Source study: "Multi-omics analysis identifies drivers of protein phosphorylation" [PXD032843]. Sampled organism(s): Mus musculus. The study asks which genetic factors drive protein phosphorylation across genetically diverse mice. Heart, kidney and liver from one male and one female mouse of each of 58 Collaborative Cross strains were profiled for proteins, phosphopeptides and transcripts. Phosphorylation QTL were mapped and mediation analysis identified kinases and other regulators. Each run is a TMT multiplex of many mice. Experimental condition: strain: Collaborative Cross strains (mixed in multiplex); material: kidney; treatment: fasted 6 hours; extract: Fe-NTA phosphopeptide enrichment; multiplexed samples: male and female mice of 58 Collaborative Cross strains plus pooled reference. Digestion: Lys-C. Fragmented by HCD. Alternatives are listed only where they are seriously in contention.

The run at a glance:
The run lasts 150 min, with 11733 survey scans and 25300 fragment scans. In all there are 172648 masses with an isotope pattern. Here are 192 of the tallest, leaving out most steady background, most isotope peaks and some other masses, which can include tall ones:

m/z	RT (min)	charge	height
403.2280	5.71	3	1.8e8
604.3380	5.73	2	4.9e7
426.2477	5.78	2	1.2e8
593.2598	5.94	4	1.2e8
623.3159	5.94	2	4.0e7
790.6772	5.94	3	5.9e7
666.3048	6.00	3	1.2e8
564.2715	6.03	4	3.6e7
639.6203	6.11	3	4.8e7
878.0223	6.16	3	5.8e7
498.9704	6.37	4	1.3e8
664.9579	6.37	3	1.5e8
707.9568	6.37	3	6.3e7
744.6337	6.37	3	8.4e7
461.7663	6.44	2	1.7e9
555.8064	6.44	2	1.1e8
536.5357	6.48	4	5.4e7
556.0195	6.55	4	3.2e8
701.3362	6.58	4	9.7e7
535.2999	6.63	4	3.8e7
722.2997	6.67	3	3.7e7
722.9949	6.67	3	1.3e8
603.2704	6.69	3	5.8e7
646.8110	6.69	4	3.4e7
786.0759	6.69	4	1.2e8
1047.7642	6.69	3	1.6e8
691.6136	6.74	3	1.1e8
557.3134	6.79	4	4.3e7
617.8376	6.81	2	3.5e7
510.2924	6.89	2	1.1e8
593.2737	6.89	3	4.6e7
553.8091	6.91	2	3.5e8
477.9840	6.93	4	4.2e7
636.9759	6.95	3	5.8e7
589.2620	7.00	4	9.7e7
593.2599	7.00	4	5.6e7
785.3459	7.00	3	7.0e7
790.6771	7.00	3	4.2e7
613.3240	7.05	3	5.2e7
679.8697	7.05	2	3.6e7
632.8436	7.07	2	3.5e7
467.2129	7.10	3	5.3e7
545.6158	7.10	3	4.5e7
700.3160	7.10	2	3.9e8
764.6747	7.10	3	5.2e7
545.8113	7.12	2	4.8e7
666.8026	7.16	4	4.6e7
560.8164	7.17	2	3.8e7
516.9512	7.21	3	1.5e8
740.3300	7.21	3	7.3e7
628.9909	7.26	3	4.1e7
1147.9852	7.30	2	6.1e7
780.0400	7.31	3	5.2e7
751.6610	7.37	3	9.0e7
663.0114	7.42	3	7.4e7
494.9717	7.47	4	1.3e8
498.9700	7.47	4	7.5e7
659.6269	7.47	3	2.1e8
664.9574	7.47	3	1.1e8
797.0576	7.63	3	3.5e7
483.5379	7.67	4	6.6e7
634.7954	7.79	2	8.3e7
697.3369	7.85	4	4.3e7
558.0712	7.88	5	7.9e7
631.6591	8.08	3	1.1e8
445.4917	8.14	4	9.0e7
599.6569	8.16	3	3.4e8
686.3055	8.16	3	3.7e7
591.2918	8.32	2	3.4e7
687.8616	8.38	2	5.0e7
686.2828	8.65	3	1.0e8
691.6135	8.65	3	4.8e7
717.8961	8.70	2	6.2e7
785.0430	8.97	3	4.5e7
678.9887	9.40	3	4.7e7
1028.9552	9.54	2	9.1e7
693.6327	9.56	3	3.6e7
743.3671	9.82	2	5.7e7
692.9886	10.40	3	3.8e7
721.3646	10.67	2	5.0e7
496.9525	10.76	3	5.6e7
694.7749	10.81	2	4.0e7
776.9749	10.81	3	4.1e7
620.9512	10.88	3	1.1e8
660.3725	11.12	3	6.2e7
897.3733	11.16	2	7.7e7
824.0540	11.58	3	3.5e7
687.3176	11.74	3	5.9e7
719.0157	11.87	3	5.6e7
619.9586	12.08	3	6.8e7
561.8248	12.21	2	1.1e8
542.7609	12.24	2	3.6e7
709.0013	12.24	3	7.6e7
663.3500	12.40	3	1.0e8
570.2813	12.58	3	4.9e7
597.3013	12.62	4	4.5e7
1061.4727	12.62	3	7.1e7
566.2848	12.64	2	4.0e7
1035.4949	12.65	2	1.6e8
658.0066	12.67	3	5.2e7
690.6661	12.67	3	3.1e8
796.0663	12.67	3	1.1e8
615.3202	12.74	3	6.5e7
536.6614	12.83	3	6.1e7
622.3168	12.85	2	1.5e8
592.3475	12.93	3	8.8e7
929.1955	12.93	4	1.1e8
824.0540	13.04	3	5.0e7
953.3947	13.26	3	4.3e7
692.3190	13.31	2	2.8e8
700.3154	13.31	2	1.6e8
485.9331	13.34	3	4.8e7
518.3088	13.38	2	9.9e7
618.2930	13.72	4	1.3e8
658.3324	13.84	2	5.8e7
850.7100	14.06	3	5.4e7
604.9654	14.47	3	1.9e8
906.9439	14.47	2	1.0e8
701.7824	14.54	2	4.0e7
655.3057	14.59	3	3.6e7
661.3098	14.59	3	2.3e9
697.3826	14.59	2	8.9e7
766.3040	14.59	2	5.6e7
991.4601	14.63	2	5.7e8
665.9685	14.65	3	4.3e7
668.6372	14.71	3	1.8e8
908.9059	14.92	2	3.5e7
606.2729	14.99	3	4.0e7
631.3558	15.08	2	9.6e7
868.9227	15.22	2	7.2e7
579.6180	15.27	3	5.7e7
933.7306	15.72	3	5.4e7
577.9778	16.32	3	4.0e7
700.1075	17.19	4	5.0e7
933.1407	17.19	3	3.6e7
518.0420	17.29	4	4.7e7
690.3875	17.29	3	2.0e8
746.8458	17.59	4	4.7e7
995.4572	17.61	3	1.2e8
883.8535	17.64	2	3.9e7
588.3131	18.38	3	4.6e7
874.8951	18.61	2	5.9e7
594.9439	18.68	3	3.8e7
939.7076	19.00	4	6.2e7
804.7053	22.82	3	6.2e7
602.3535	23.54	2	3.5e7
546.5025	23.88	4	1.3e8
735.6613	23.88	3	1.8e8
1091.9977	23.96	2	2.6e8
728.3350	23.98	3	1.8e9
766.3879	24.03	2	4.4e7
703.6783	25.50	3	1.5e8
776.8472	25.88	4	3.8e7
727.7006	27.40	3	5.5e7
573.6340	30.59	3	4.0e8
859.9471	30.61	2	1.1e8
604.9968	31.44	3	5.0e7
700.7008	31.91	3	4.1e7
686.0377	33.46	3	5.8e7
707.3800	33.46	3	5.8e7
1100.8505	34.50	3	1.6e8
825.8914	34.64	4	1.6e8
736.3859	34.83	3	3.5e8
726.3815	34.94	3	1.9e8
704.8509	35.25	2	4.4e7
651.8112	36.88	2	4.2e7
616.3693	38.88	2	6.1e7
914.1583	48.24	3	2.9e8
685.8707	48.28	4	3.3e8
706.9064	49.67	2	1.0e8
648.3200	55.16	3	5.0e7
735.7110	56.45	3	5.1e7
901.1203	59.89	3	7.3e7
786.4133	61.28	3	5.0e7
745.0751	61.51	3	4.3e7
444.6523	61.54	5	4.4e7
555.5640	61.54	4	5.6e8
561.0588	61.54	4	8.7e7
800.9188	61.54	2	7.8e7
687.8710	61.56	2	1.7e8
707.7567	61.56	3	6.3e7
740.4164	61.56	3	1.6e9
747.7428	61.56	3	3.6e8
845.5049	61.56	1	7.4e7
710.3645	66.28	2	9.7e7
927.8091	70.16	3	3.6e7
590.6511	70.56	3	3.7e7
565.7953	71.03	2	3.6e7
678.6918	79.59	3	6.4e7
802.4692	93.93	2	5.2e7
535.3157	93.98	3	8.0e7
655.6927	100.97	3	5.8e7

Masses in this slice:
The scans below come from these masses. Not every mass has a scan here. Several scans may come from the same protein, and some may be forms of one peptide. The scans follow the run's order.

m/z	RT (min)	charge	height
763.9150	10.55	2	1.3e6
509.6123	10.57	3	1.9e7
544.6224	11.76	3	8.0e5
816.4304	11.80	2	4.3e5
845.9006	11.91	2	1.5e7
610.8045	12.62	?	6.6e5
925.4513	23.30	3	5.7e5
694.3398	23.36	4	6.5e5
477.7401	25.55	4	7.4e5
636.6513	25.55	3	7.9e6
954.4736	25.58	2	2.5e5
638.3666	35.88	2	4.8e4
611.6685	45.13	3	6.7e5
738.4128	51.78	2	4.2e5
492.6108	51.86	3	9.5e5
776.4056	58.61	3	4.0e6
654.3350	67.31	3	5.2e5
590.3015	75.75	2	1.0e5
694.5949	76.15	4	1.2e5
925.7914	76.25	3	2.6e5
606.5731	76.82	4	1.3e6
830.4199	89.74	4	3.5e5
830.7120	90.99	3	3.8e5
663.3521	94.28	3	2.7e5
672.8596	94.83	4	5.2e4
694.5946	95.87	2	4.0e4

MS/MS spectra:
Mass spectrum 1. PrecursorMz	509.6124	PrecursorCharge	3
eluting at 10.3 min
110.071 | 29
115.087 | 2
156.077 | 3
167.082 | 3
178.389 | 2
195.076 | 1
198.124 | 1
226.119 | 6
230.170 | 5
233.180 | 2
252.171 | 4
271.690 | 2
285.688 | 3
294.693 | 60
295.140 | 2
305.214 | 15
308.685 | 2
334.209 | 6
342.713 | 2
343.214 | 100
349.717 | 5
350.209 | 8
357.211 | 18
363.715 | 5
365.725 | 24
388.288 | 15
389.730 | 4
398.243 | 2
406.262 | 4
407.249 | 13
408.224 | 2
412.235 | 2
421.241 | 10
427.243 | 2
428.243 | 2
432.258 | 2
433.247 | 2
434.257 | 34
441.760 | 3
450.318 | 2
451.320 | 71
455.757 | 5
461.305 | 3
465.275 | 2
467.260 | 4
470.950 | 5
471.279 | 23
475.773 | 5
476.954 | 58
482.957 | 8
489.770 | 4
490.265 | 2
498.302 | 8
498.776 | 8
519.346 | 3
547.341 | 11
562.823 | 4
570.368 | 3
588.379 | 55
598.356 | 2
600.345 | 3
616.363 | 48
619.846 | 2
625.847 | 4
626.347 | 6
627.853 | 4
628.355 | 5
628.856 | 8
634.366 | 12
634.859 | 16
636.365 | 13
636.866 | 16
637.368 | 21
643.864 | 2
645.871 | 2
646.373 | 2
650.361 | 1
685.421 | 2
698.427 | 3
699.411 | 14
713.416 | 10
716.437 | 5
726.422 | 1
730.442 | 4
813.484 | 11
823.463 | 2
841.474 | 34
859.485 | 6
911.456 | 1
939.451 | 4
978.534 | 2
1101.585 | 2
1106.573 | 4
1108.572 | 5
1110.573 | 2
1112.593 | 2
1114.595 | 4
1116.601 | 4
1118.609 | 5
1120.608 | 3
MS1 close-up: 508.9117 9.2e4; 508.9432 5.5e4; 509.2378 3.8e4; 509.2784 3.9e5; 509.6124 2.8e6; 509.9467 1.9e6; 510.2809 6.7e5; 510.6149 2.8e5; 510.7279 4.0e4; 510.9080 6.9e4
Peak labels: y1 +K[+304.2071] 451.32, y2 +H 588.38, y2 2+ 294.69, y3 +Q 716.44, y4 +P 813.48, y4 2+ 407.25, b1 +[+304.2071]-E 434.26, b2 +L 547.34, b5 +S[+79.9663]PQ 939.45, y2-H2O 570.37, y3-H2O 698.43, y3-NH3 699.41, y3-NH3 2+ 350.21, y5-H3PO4 2+ 441.76, y6-H3PO4 2+ 498.30, b3-H3PO4 616.36, b4-H3PO4 713.42, b5-H3PO4 841.47, b6-H3PO4 978.53, b6-H3PO4 2+ 489.77, a1 406.26, a2 519.35, a5 911.46, precursor-H3PO4 3+ 476.95, internal-PQ-CO 198.12, internal-PQ 226.12, imm. H 110.07, whole tag 305.21, b6-H3PO4 2+ 13C 490.27
Best match: [+304.2071]-ELS[+79.9663]PQHK[+304.2071]
Confidence: 90%
Source protein: Leucine zipper protein 1 (Luzp1, Q8R4U7)

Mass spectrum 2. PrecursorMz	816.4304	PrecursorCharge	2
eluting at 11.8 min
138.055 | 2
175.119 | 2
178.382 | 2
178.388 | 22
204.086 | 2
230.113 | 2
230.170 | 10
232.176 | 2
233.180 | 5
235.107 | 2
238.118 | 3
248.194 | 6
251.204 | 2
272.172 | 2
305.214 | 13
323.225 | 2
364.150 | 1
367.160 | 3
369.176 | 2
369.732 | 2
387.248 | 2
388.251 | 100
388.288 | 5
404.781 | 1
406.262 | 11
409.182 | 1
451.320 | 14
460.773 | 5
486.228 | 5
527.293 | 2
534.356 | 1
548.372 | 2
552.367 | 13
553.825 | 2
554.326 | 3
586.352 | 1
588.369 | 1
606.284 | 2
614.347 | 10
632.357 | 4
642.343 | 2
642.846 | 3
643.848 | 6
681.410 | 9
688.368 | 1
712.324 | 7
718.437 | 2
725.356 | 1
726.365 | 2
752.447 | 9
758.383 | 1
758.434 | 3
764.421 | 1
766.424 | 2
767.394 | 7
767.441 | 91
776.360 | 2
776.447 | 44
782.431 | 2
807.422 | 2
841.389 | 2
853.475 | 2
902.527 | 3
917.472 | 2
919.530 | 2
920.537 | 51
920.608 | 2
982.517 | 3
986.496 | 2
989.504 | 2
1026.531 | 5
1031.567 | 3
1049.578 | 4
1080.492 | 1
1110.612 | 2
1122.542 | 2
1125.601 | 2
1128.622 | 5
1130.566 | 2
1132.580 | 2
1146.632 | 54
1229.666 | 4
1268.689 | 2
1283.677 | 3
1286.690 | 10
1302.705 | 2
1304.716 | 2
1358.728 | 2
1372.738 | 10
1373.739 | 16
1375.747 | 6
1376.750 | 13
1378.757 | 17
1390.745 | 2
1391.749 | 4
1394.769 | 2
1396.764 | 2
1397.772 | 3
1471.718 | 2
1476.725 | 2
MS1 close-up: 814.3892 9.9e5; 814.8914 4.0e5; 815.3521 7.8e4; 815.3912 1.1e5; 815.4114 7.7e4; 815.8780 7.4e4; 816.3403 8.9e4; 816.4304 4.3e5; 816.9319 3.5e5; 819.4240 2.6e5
Peak labels: y1 +K[+304.2071] 451.32, y2 +T 552.37, y3 +E 681.41, y4 +A 752.45, y6 +PA 920.54, y6 2+ 460.77, y7 +E 1049.58, y8 +P 1146.63, b1 +[+304.2071]-T[+79.9663] 486.23, b3 +PE 712.32, b7 1080.49, y2-H2O 534.36, y6-H2O 902.53, y7-H2O 1031.57, y8-H2O 1128.62, b3-H3PO4 614.35, b5-H3PO4 782.43, b6-H3PO4 853.48, b7-H3PO4 982.52, precursor-H3PO4 2+ 767.44, precursor-H2O 2+ 807.42, internal-EPAA 369.18, whole tag 305.21
Best match: [+304.2071]-T[+79.9663]PEPAAETK[+304.2071]
Confidence: 99%
Source protein: Msx2-interacting protein (Spen, Q62504)

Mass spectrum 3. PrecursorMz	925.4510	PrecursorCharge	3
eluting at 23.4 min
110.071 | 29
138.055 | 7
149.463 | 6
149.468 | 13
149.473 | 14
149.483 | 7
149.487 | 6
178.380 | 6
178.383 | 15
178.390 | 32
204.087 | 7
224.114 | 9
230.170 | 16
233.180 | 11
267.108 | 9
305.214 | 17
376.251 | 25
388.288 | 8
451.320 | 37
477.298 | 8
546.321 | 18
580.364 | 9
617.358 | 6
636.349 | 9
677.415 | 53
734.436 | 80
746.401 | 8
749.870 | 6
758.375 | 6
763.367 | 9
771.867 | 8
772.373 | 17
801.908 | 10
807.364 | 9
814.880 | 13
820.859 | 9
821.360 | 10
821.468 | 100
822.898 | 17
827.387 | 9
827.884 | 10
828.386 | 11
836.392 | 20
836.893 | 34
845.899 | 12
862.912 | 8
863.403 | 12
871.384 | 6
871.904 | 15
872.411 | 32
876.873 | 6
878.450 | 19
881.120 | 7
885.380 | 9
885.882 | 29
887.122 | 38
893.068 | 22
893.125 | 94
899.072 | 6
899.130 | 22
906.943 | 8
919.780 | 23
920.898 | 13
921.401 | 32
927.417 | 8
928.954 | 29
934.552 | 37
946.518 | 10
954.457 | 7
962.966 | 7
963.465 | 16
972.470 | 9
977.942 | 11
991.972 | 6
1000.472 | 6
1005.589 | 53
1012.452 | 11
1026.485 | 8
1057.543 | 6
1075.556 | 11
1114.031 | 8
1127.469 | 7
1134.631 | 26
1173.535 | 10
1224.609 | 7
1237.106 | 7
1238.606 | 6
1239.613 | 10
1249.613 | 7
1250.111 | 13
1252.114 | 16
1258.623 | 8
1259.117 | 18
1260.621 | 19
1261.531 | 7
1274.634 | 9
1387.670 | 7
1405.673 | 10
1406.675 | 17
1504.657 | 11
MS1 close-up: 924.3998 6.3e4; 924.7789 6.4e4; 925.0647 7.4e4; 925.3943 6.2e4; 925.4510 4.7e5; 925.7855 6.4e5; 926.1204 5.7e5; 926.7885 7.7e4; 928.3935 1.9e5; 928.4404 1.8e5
Peak labels: y1 +K[+304.2071] 451.32, y2 +E 580.36, y3 +P 677.42, y4 +G 734.44, y5 +S 821.47, y6 +L 934.55, y7 +A 1005.59, y8 +E 1134.63, y9 2+ +H 636.35, b1 +[+304.2071]-A 376.25, b2 +T 477.30, b8 1173.54, b12 2+ 820.86, b13 2+ +E 885.38, b14 2+ +A 920.90, y14-NH3 2+ 906.94, b3-H3PO4 546.32, b4-H3PO4 617.36, b5-H3PO4 746.40, b6-H2O 927.42, b7-H3PO4 946.52, b7-H2O 1026.49, b8-H3PO4 1075.56, b11-H3PO4 1405.67, b12-H3PO4 2+ 771.87, b13-H3PO4 2+ 836.39, b13-NH3 2+ 876.87, b14-H3PO4 2+ 871.90, b16-NH3 2+ 1012.45, b17-H3PO4 2+ 1000.47, precursor-NH3 3+ 919.78, precursor 2+ 1387.67, internal-HE 267.11, imm. H 110.07, whole tag 305.21, b12 2+ 13C 821.36, b13-H3PO4 2+ 13C 836.89
Best match: [+304.2071]-ATS[+79.9663]AETVESENHEALSGPEK[+304.2071]
Confidence: 95%
Source protein: Ubiquitin carboxyl-terminal hydrolase MINDY-1 (Mindy1, Q76LS9)

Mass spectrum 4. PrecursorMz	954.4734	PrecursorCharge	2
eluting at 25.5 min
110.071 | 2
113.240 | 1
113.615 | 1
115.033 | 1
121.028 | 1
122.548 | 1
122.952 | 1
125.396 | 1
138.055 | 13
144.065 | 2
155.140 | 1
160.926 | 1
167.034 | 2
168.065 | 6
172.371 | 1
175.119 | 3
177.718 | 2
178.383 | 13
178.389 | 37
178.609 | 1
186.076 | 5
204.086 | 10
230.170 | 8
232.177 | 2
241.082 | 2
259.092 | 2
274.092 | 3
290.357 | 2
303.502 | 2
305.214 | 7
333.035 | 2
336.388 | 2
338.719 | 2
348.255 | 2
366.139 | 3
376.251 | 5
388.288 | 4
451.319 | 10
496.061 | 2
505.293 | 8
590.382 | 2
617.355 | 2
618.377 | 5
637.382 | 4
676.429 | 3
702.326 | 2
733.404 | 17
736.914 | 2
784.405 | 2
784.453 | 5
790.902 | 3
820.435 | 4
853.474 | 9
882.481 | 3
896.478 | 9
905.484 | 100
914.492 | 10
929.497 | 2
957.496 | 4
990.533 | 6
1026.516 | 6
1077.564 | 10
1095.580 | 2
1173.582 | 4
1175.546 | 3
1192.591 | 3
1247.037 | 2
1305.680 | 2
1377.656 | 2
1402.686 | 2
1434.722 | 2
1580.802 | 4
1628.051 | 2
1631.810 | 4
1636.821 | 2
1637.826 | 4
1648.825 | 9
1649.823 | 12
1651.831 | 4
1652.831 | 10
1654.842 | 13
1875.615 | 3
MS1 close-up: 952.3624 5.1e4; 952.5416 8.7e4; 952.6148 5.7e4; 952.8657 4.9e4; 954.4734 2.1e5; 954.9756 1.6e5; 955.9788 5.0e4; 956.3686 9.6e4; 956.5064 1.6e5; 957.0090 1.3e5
Peak labels: y1 +K[+304.2071] 451.32, y3 +GE 637.38, y4 +F 784.45, y7 +SHS[+79.9663] 1175.55, y9 2+ +ID 702.33, b1 +[+304.2071]-A 376.25, b2 +E 505.29, b3 +I 618.38, b4 +D 733.40, b5 +S 820.44, b6 +H 957.50, y5-H3PO4 853.47, y6-H3PO4 990.53, y7-H3PO4 1077.56, y8-H3PO4 1192.59, y9-H3PO4 1305.68, y10-H3PO4 1434.72, b7-H3PO4 1026.52, b8-H3PO4 1173.58, a1 348.26, a3 590.38, a6 929.50, precursor-H3PO4 2+ 905.48, imm. H 110.07, whole tag 305.21
Best match: [+304.2071]-AEIDSHS[+79.9663]FGEK[+304.2071]
Confidence: 99%
Source protein: BCL2/adenovirus E1B 19 kDa protein-interacting protein 3 (Bnip3, O55003)

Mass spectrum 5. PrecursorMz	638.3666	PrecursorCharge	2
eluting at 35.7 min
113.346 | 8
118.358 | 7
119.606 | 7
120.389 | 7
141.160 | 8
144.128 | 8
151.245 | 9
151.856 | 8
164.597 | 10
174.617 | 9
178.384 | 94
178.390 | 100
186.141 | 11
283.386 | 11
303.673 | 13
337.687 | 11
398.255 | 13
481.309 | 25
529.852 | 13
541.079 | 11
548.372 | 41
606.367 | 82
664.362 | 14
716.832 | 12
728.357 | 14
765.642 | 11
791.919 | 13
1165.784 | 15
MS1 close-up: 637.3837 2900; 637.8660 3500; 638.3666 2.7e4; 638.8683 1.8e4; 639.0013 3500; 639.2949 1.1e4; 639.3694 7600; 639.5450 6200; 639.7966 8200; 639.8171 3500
Peak labels: y2 +PK[+304.2071] 548.37, b7 728.36
Best match: [+42.0106]-SPGYLPAPK[+304.2071]
Confidence: 60%
Source protein: Coiled-coil domain-containing protein 110 (Ccdc110, Q3V125), if the peptide is right

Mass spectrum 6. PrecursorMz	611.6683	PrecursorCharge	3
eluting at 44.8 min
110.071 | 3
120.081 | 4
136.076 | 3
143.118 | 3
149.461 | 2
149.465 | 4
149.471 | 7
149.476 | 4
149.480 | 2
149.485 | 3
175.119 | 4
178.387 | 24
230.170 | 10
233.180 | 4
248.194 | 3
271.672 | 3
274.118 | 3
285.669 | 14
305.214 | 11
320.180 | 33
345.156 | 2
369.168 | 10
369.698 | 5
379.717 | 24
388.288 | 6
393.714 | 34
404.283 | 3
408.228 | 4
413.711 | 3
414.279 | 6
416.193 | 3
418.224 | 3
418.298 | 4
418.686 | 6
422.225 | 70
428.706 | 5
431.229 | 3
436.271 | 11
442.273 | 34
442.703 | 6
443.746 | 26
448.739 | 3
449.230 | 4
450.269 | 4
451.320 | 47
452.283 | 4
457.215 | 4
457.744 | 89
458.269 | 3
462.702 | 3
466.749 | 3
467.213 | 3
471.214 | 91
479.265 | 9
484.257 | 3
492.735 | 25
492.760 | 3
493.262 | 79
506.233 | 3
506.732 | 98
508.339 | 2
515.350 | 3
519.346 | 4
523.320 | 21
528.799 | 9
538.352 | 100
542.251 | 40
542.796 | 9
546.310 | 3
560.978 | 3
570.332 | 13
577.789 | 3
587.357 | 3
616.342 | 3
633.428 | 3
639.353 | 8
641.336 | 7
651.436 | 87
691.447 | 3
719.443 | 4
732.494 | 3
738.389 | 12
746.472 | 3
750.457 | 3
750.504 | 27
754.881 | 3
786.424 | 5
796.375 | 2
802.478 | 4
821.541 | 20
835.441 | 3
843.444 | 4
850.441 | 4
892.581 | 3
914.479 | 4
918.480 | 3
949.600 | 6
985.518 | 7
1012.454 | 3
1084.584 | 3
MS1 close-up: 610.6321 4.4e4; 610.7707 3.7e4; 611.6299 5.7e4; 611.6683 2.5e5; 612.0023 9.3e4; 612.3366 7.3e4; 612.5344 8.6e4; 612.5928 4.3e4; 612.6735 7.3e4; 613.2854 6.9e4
Peak labels: y1 +K[+304.2071] 451.32, y2 +S 538.35, y3 +L 651.44, y4 +V 750.50, y5 +A 821.54, y6 +A 892.58, y7 +G 949.60, b1 +[+304.2071]-H 442.27, b2 +Q 570.33, b2 2+ 285.67, b3 2+ +S[+79.9663] 369.17, b4 2+ +F 442.70, b5 2+ +G 471.21, b6 +A 1012.45, b6 2+ 506.73, b7 2+ +A 542.25, y3-H2O 633.43, y4-H2O 732.49, b3-H3PO4 639.35, b3-H3PO4 2+ 320.18, b4-H3PO4 786.42, b4-H3PO4 2+ 393.71, b5-H3PO4 843.44, b5-H3PO4 2+ 422.23, b5-NH3 2+ 462.70, b6-H3PO4 914.48, b6-H3PO4 2+ 457.74, b7-H3PO4 985.52, b7-H3PO4 2+ 493.26, b8-H3PO4 1084.58, b8-H3PO4 2+ 542.80, a1 414.28, imm. H 110.07, imm. F 120.08, whole tag 305.21
Best match: [+304.2071]-HQS[+79.9663]FGAAVLSK[+304.2071]
Confidence: 99%
Source protein: Rho guanine nucleotide exchange factor 16 (Arhgef16, Q3U5C8)

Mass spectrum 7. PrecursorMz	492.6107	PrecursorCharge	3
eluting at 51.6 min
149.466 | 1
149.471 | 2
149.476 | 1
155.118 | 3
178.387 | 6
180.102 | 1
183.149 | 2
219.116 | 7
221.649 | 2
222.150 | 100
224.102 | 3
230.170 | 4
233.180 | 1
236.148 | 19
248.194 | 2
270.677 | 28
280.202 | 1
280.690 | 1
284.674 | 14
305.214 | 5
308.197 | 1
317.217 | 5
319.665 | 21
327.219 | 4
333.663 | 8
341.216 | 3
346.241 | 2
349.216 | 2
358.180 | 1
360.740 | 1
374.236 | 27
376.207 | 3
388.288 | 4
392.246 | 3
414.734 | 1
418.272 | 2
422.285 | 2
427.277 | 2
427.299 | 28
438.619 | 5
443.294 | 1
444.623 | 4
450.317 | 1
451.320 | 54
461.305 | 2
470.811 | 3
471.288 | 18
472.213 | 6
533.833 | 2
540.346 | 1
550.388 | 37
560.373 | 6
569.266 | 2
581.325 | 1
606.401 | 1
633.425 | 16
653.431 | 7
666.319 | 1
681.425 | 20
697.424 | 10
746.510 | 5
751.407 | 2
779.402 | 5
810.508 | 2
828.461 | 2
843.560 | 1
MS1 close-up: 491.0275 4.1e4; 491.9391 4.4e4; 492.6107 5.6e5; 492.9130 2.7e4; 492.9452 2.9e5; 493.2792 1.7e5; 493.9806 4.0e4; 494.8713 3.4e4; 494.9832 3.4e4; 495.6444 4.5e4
Peak labels: y1 +K[+304.2071] 451.32, y2 +V 550.39, y3 +M[+15.9949] 697.42, y3 2+ 349.22, y4 +L 810.51, b1 +[+304.2071]-S[+79.9663] 472.21, b2 +P 569.27, b3 +P 666.32, b4 +L 779.40, y3-CH4SO 633.43, y3-CH4SO 2+ 317.22, y4-CH4SO 746.51, y5-CH4SO 843.56, b2-H3PO4 471.29, b4-H3PO4 681.43, b5-H3PO4 828.46, a4 751.41, internal-PPL 308.20, internal-PLM[+15.9949] 358.18, whole tag 305.21
Best match: [+304.2071]-S[+79.9663]PPLM[+15.9949]VK[+304.2071]
Confidence: 99%
Source protein: Rho GTPase-activating protein 24 (Arhgap24, Q8C4V1)

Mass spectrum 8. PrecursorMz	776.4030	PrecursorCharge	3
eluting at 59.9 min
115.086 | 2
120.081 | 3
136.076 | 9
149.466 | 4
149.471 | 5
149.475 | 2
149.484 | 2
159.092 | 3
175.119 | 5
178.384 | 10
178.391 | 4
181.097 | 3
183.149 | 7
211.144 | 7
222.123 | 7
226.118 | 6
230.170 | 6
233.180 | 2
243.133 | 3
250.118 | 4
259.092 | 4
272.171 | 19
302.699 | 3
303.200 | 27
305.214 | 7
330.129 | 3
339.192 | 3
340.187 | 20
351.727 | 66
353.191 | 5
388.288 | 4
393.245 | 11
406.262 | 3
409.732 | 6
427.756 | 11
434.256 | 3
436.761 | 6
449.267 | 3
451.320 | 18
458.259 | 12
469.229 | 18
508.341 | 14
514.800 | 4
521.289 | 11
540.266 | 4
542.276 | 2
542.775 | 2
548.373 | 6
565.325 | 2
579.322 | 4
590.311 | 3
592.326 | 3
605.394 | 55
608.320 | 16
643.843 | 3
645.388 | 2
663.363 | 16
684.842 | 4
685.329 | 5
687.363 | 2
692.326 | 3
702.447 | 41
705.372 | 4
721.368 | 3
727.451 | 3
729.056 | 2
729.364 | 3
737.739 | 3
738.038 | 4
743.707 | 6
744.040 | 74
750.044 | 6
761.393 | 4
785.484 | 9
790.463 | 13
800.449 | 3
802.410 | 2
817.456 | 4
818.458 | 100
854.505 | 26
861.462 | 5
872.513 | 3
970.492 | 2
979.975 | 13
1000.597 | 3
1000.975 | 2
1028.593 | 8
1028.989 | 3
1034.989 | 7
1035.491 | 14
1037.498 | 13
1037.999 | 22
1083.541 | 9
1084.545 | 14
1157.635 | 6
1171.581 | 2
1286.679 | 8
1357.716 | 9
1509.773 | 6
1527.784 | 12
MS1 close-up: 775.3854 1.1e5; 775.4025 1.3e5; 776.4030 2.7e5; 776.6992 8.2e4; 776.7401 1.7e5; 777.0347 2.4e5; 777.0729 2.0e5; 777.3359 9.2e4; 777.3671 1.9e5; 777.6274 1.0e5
Peak labels: y1 +K[+304.2071] 451.32, y2 +G 508.34, y3 +P 605.39, y3 2+ 303.20, y4 +P 702.45, y4 2+ 351.73, y6 +ST[+79.9663] 970.49, b1 +[+304.2071]-T 406.26, b2 +D 521.29, b3 +S 608.32, b4 +P 705.37, b5 +L 818.46, b7 +PL 1028.59, b8 +E 1157.64, b9 +E 1286.68, b10 +A 1357.72, y5-H3PO4 785.48, y5-H3PO4 2+ 393.25, y6-H3PO4 872.51, y6-H3PO4 2+ 436.76, b3-H2O 590.31, b4-H2O 687.36, b5-H2O 800.45, b12-H3PO4 1527.78, a5 790.46, a7 1000.60, internal-PL-CO 183.15, internal-PL 211.14, internal-LE 243.13, internal-EE 259.09, internal-EEA 330.13, internal-PLE 340.19, internal-PLEE 469.23, internal-PLEEA 540.27, whole tag 305.21
Best match: [+304.2071]-TDSPLPLEEAST[+79.9663]PPGK[+304.2071]
Confidence: 95%
Source protein: Transmembrane protein 115 (Tmem115, Q9WUH1)

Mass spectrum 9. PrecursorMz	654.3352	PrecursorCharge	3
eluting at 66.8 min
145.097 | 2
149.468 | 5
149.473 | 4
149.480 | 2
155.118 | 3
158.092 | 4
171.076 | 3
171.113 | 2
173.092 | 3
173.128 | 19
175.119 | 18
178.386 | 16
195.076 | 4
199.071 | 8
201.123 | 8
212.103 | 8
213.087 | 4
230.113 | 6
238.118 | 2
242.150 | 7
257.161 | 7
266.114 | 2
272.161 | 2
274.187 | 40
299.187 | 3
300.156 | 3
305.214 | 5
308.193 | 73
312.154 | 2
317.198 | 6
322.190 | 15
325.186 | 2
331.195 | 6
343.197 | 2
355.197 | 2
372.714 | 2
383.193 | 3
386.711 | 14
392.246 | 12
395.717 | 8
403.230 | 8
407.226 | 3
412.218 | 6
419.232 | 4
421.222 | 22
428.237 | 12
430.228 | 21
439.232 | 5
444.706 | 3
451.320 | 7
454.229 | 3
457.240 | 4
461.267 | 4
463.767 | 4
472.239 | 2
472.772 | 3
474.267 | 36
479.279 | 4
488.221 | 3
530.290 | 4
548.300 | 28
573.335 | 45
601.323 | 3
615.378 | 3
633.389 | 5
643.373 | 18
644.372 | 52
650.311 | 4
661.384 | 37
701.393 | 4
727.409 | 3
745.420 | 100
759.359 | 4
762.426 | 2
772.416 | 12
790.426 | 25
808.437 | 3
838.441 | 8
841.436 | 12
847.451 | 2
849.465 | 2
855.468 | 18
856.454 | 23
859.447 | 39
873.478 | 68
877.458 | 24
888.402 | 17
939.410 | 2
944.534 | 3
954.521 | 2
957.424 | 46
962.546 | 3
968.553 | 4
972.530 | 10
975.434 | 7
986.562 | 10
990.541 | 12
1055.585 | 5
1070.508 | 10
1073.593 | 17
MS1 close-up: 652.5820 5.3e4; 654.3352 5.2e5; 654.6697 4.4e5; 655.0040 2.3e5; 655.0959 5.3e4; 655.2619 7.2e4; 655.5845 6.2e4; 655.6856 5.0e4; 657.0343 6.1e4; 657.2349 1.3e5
Peak labels: y1 +R 175.12, y2 +V 274.19, y3 +E 403.23, y4 +A 474.27, y5 +V 573.34, y6 +A 644.37, y7 +T 745.42, y8 +Q 873.48, y9 +L 986.56, y10 +S 1073.59, b1 +[+304.2071]-S 392.25, b2 +S 479.28, b4 +S[+79.9663]L 759.36, b5 +E 888.40, b6 +S 975.43, y1-NH3 158.09, y2-NH3 257.16, y4-NH3 457.24, y7-H2O 727.41, y8-H2O 855.47, y8-NH3 856.45, y8-H2O 2+ 428.24, y9-H2O 968.55, y10-H2O 1055.59, b2-H2O 461.27, b3-H3PO4 548.30, b4-H3PO4 661.38, b5-H3PO4 790.43, b6-H3PO4 877.46, b6-H2O 957.42, b7-H3PO4 990.54, b7-H2O 1070.51, internal-TA-CO 145.10, internal-AV 171.11, internal-TA 173.09, internal-SL-CO 173.13, internal-SL 201.12, internal-QT-H2O 212.10, internal-QT 230.11, internal-LQ 242.15, internal-TAV 272.16, internal-VAE 300.16, internal-LQT-H2O 325.19, internal-LQT 343.20, internal-SLQT 430.23, whole tag 305.21
Best match: [+304.2071]-SSS[+79.9663]LESLQTAVAEVR
Confidence: 90%
Alternative assignments: [+304.2071]-SS[+79.9663]SLESLQTAVAEVR (5%)
The peaks do not settle the modification site.
Source protein: Partitioning defective 3 homolog B (Pard3b, Q9CSB4)

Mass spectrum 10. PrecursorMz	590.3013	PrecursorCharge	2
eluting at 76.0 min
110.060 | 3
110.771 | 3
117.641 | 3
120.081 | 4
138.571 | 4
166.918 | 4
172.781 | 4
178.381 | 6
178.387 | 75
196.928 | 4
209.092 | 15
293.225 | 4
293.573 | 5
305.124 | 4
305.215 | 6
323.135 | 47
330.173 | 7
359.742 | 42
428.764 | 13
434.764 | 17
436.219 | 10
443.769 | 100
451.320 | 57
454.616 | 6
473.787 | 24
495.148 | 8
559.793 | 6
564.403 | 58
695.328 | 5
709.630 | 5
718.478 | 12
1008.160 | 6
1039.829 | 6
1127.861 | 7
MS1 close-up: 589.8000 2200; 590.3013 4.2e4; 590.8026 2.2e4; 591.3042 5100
Peak labels: no ion series assigned
Best match: unidentified

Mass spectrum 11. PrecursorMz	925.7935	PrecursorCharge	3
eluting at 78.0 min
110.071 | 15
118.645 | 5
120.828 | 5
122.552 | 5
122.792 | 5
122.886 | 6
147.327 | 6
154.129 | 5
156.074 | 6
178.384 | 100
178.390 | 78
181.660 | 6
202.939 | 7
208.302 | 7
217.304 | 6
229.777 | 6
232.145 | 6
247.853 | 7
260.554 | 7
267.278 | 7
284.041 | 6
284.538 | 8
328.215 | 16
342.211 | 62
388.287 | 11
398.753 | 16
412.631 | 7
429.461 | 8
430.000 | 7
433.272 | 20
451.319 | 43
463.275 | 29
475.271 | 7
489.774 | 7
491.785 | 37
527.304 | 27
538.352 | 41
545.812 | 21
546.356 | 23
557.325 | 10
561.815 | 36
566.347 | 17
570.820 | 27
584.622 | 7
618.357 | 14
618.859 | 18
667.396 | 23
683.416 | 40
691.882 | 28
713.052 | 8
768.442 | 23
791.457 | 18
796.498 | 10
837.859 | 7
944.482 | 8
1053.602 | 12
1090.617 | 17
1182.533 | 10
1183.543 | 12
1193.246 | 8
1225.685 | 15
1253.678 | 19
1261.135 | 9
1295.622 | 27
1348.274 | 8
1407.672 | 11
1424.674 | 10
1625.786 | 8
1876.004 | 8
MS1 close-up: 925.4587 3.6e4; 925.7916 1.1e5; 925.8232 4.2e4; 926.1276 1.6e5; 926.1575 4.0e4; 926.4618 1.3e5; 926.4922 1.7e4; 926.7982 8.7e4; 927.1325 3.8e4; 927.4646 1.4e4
Peak labels: y1 +K[+304.2071] 451.32, y2 +S 538.35, y3 +E 667.40, y4 +T 768.44, b1 +[+304.2071]-Q 433.27, b2 +L 546.36, b3 +H 683.42, b3 2+ 342.21, b4 +I 796.50, b4 2+ 398.75, b5 2+ +E 463.28, b6 2+ +G 491.79, b7 +A 1053.60, b7 2+ 527.30, b8 2+ +S 570.82, b10 2+ +LE 691.88, y8-H3PO4 1182.53, y9-H3PO4 1295.62, y10-H3PO4 1424.67, b8-H2O 2+ 561.82, b9-H2O 2+ 618.36, imm. H 110.07, b9-H2O 2+ 13C 618.86, y8-H3PO4 13C 1183.54
Best match: [+304.2071]-QLHIEGASLELS[+79.9663]DDDTESK[+304.2071]
Confidence: 95%
Source protein: Myosin-10 (Myh10, Q61879)

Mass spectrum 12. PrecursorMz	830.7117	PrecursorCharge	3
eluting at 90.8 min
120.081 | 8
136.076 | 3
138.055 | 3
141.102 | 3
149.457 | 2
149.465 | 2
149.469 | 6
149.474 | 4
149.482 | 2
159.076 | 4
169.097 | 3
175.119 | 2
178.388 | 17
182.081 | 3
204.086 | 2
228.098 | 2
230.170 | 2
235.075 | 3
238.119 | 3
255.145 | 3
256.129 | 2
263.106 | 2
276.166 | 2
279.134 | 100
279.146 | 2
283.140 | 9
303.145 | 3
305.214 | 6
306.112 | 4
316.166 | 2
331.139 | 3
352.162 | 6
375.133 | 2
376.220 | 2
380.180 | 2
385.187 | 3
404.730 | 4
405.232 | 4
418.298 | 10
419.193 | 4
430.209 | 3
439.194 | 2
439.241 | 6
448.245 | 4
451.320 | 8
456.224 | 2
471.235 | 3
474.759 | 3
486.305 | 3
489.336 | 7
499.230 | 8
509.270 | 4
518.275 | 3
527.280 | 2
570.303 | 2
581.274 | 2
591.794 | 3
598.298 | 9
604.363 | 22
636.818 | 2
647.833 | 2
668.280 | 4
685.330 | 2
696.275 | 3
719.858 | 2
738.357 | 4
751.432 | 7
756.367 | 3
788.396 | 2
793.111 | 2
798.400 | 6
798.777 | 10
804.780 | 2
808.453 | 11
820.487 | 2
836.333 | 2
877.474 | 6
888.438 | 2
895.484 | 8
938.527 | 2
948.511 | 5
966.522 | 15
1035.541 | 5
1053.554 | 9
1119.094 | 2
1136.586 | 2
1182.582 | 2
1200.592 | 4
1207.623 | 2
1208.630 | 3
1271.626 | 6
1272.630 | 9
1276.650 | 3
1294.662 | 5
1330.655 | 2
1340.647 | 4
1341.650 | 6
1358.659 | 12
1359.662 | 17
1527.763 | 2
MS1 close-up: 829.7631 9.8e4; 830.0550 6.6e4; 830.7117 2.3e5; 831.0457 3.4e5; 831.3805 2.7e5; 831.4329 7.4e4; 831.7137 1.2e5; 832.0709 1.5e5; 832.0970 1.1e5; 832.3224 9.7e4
Peak labels: y1 +Y 182.08, y2 +P 279.13, y3 +T 380.18, b1 +[+304.2071]-L 418.30, b2 +A 489.34, b3 +D 604.36, b4 +F 751.43, b5 +G 808.45, b6 +S 895.48, b7 +A 966.52, b8 +S 1053.55, b9 +M[+15.9949] 1200.59, b10 +A 1271.63, b11 +S 1358.66, y4-H2O 419.19, b6-H2O 877.47, b7-H2O 948.51, b8-H2O 1035.54, b9-CH4SO 1136.59, b9-H2O 1182.58, b10-CH4SO 1207.62, b11-CH4SO 1294.66, b11-H2O 1340.65, a7 938.53, a11 1330.66, internal-PA-CO 141.10, internal-SA 159.08, internal-PA 169.10, internal-SM[+15.9949] 235.08, internal-ASP-H2O 238.12, internal-ASP 256.13, internal-DF 263.11, internal-PAN 283.14, internal-ASM[+15.9949] 306.11, internal-PANS[+79.9663]FV 696.28, imm. F 120.08, imm. Y 136.08, whole tag 305.21, b10-CH4SO 13C 1208.63, b10 13C 1272.63, b11-H2O 13C 1341.65, b11 13C 1359.66
Best match: [+304.2071]-LADFGSASM[+15.9949]ASPANS[+79.9663]FVGTPY
Confidence: 50%
Alternative assignments: [+304.2071]-LADFGSASM[+15.9949]ASPANSFVGT[+79.9663]PY (30%); [+304.2071]-LADFGSASM[+15.9949]AS[+79.9663]PANSFVGTPY (15%)
The peaks do not settle the modification site.
Source protein: Serine/threonine-protein kinase TAO1 (Taok1, Q5F2E8) (or a close relative)

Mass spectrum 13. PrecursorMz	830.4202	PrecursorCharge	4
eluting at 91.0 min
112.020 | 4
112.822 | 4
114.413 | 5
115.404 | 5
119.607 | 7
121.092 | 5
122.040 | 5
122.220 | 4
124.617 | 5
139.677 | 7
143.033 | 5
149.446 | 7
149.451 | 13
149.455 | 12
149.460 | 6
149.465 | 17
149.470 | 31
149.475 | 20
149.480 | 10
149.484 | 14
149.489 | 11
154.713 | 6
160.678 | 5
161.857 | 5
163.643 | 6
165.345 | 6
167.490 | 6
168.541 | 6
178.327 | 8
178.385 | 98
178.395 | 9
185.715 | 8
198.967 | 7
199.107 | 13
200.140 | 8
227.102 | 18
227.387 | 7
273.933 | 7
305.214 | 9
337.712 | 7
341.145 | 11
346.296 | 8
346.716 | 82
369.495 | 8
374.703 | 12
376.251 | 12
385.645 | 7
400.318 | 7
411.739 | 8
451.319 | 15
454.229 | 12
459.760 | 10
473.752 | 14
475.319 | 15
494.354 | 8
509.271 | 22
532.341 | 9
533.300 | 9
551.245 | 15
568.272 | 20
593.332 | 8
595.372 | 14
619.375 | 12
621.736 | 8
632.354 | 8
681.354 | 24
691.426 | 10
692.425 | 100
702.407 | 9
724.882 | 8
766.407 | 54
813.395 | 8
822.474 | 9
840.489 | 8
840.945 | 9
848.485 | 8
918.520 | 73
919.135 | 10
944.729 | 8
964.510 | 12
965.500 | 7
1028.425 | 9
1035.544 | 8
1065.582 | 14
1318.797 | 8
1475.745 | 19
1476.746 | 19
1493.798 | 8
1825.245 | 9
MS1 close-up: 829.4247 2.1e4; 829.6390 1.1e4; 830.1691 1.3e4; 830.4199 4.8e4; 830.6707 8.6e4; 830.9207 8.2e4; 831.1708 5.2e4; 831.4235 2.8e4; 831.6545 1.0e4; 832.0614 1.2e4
Peak labels: y1 +K[+304.2071] 451.32, y3 +GS 595.37, y4 +P 692.43, y4 2+ 346.72, y6 +PE 918.52, y6 2+ 459.76, y7 +F 1065.58, y7 2+ 533.30, b1 +[+304.2071]-A 376.25, b2 +V 475.32, b3 +G 532.34, b4 +S 619.38, b5 +M[+15.9949] 766.41, b7 +PT 964.51, b8 +A 1035.54, y4-H2O 2+ 337.71, b5-CH4SO 702.41, b14-H3PO4 1475.75, internal-PEN 341.15, internal-PENL 454.23, internal-PENLN 568.27, internal-PENLNL 681.35, whole tag 305.21, b7 13C 965.50, b14-H3PO4 13C 1476.75
Best match: [+304.2071]-AVGSM[+15.9949]PTAGS[+79.9663]AGSVPENLNLFPEPGSK[+304.2071]
Confidence: 50%
Alternative assignments: [+304.2071]-AVGSM[+15.9949]PTAGSAGS[+79.9663]VPENLNLFPEPGSK[+304.2071] (40%)
The peaks do not settle the modification site.
Source protein: Stromal membrane-associated protein 2 (Smap2, Q7TN29)

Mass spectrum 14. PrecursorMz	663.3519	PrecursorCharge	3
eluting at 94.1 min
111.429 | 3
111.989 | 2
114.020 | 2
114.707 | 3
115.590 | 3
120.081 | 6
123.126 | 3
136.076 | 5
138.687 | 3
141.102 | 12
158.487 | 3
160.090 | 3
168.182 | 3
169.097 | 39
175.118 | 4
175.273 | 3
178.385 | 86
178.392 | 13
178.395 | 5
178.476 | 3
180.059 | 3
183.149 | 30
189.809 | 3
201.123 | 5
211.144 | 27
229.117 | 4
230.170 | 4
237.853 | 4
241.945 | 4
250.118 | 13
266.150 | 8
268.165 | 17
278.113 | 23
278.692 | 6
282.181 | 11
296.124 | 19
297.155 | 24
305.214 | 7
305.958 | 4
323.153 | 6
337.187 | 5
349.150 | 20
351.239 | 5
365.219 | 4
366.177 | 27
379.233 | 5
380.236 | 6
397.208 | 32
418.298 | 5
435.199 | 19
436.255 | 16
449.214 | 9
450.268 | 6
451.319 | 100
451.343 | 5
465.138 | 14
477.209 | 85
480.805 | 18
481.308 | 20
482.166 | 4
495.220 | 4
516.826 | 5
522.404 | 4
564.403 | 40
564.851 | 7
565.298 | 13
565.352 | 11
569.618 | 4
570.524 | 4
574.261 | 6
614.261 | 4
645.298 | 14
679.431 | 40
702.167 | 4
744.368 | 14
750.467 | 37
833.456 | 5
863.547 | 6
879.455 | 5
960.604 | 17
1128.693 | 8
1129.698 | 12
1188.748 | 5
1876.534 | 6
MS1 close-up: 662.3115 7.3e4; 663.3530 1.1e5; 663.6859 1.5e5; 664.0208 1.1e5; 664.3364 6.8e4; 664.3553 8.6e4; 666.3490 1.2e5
Peak labels: y1 +K[+304.2071] 451.32, y2 +L 564.40, y3 +D 679.43, y4 +A 750.47, y5 +L 863.55, y6 +P 960.60, y6 2+ 480.81, y8 +PA 1128.69, y8 2+ 564.85, b4 465.14, b3-H3PO4 296.12, b5-H3PO4 495.22, internal-PAP 266.15, internal-PAV 268.17, internal-APL 282.18, internal-PAQ 297.16, internal-PAVP 365.22, internal-PAPL 379.23, internal-PLAD 397.21, internal-PAVPA 436.26, internal-PAPLA 450.27, internal-PAPLAD 565.30, whole tag 305.21, y6 2+ 13C 481.31
Best match: [+42.0106]-SS[+79.9663]PAQPAVPAPLADLK[+304.2071]
Confidence: 90%
Alternative assignments: [+42.0106]-S[+79.9663]SPAQPAVPAPLADLK[+304.2071] (5%)
The peaks do not settle the modification site.
Source protein: Aldehyde dehydrogenase 1A1 (Aldh1a1, P24549)

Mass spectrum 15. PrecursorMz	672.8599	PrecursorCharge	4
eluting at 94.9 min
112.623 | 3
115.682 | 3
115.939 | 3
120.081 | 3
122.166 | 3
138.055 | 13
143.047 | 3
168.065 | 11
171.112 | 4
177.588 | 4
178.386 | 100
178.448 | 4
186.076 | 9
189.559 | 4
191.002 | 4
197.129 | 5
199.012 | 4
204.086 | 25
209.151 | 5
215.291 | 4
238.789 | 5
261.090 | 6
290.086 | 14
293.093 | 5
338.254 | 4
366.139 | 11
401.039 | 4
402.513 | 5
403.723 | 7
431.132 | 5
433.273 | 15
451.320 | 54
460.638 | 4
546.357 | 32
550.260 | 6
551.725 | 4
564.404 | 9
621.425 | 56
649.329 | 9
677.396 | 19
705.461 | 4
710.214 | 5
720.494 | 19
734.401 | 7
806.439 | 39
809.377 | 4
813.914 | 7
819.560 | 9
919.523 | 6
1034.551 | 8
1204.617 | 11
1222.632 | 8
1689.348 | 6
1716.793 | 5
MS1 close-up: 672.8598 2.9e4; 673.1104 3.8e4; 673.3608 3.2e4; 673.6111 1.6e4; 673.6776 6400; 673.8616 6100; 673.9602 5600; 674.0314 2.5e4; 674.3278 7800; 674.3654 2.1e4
Peak labels: y1 +K[+304.2071] 451.32, y2 +L 564.40, y3 +G 621.43, y4 +V 720.49, y5 +V 819.56, b1 +[+304.2071]-Q 433.27, b2 +L 546.36, b3 +M 677.40, b4 +E 806.44, b5 +L 919.52, b6 +D 1034.55, b8 +TS 1222.63, b8-H2O 1204.62, internal-GL 171.11, internal-ME 261.09
Best match: [+304.2071]-QLMELDTSPS[+79.9663]PSAQVVGLK[+304.2071]
Confidence: 70%
Alternative assignments: [+304.2071]-QLMELDTSPSPS[+79.9663]AQVVGLK[+304.2071] (15%); [+304.2071]-QLMELDTS[+79.9663]PSPSAQVVGLK[+304.2071] (10%)
The peaks do not settle the modification site.
Source protein: Oxysterol-binding protein-related protein 3 (Osbpl3, Q9DBS9)

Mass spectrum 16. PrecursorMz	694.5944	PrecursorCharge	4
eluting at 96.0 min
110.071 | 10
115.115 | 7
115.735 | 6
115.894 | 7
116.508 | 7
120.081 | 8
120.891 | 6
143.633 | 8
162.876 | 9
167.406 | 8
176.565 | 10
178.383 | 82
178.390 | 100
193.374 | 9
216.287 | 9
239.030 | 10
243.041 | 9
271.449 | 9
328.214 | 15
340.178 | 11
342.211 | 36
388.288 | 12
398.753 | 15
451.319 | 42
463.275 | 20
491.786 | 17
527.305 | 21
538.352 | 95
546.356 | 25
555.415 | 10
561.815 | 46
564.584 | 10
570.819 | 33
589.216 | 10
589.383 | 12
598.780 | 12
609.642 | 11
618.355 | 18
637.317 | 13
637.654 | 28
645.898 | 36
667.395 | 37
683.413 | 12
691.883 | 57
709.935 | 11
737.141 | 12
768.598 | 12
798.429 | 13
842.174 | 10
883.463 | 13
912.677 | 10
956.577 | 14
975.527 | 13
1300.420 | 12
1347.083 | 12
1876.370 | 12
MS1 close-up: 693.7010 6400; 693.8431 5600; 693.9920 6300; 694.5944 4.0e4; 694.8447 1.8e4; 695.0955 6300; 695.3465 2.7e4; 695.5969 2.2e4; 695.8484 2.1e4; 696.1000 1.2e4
Same neutral mass as scan 11, in a different charge state, but 18 min later. Shared peaks include that scan's b5 2+, b6 2+, b7 2+, b8 2+, b10 2+, y1, y2 and y3.
Peak labels: y1 +K[+304.2071] 451.32, y2 +S 538.35, y3 +E 667.40, y5 +DT 883.46, b2 +[+304.2071]-QL 546.36, b3 +H 683.41, b3 2+ 342.21, b4 2+ +I 398.75, b5 2+ +E 463.28, b6 2+ +G 491.79, b7 2+ +A 527.31, b8 2+ +S 570.82, b10 2+ +LE 691.88, b8-H2O 2+ 561.82, b9-H2O 2+ 618.36, imm. H 110.07
Best match: [+304.2071]-QLHIEGASLELS[+79.9663]DDDTESK[+304.2071]
Confidence: 70%
Alternative assignments: [+304.2071]-QLHIEGAS[+79.9663]LELSDDDTESK[+304.2071] (20%)
The peaks do not settle the modification site.
Source protein: Myosin-10 (Myh10, Q61879)

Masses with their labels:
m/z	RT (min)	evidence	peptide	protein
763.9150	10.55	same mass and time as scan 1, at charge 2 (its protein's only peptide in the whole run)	[+304.2071]-ELS[+79.9663]PQHK[+304.2071]	Luzp1 (rests on one peptide)
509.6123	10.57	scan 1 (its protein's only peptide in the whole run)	[+304.2071]-ELS[+79.9663]PQHK[+304.2071]	Luzp1 (rests on one peptide)
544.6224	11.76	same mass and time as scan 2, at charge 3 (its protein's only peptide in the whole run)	[+304.2071]-T[+79.9663]PEPAAETK[+304.2071]	Spen (rests on one peptide)
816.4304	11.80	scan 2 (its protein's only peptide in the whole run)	[+304.2071]-T[+79.9663]PEPAAETK[+304.2071]	Spen (rests on one peptide)
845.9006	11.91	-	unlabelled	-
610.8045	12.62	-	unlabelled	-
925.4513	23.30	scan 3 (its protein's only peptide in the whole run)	[+304.2071]-ATS[+79.9663]AETVESENHEALSGPEK[+304.2071]	Mindy1 (rests on one peptide)
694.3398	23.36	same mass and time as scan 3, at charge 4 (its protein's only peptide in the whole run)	[+304.2071]-ATS[+79.9663]AETVESENHEALSGPEK[+304.2071]	Mindy1 (rests on one peptide)
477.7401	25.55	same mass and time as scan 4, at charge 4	[+304.2071]-AEIDSHS[+79.9663]FGEK[+304.2071]	Bnip3
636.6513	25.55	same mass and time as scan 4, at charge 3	[+304.2071]-AEIDSHS[+79.9663]FGEK[+304.2071]	Bnip3
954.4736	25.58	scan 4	[+304.2071]-AEIDSHS[+79.9663]FGEK[+304.2071]	Bnip3
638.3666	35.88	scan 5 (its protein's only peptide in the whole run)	[+42.0106]-SPGYLPAPK[+304.2071] (uncertain)	Ccdc110, if the peptide is right (rests on one peptide)
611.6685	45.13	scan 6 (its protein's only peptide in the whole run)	[+304.2071]-HQS[+79.9663]FGAAVLSK[+304.2071]	Arhgef16 (rests on one peptide)
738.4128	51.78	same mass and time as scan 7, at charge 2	[+304.2071]-S[+79.9663]PPLM[+15.9949]VK[+304.2071]	Arhgap24
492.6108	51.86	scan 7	[+304.2071]-S[+79.9663]PPLM[+15.9949]VK[+304.2071]	Arhgap24
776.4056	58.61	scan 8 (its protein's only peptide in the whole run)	[+304.2071]-TDSPLPLEEAST[+79.9663]PPGK[+304.2071]	Tmem115 (rests on one peptide)
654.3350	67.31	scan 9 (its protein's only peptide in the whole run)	[+304.2071]-SSS[+79.9663]LESLQTAVAEVR (site uncertain)	Pard3b (rests on one peptide)
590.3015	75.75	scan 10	unlabelled	-
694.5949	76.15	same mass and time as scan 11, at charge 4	[+304.2071]-QLHIEGASLELS[+79.9663]DDDTESK[+304.2071]	Myh10
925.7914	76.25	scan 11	[+304.2071]-QLHIEGASLELS[+79.9663]DDDTESK[+304.2071]	Myh10
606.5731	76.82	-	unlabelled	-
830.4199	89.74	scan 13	[+304.2071]-AVGSM[+15.9949]PTAGS[+79.9663]AGSVPENLNLFPEPGSK[+304.2071] (site uncertain)	Smap2
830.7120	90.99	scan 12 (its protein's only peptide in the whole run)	[+304.2071]-LADFGSASM[+15.9949]ASPANS[+79.9663]FVGTPY (site uncertain)	Taok1 (or a close relative) (rests on one peptide)
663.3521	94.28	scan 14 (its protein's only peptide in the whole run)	[+42.0106]-SS[+79.9663]PAQPAVPAPLADLK[+304.2071] (site uncertain)	Aldh1a1 (rests on one peptide)
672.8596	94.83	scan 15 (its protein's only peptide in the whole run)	[+304.2071]-QLMELDTSPS[+79.9663]PSAQVVGLK[+304.2071] (site uncertain)	Osbpl3 (rests on one peptide)
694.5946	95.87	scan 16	[+304.2071]-QLHIEGASLELS[+79.9663]DDDTESK[+304.2071] (site uncertain)	Myh10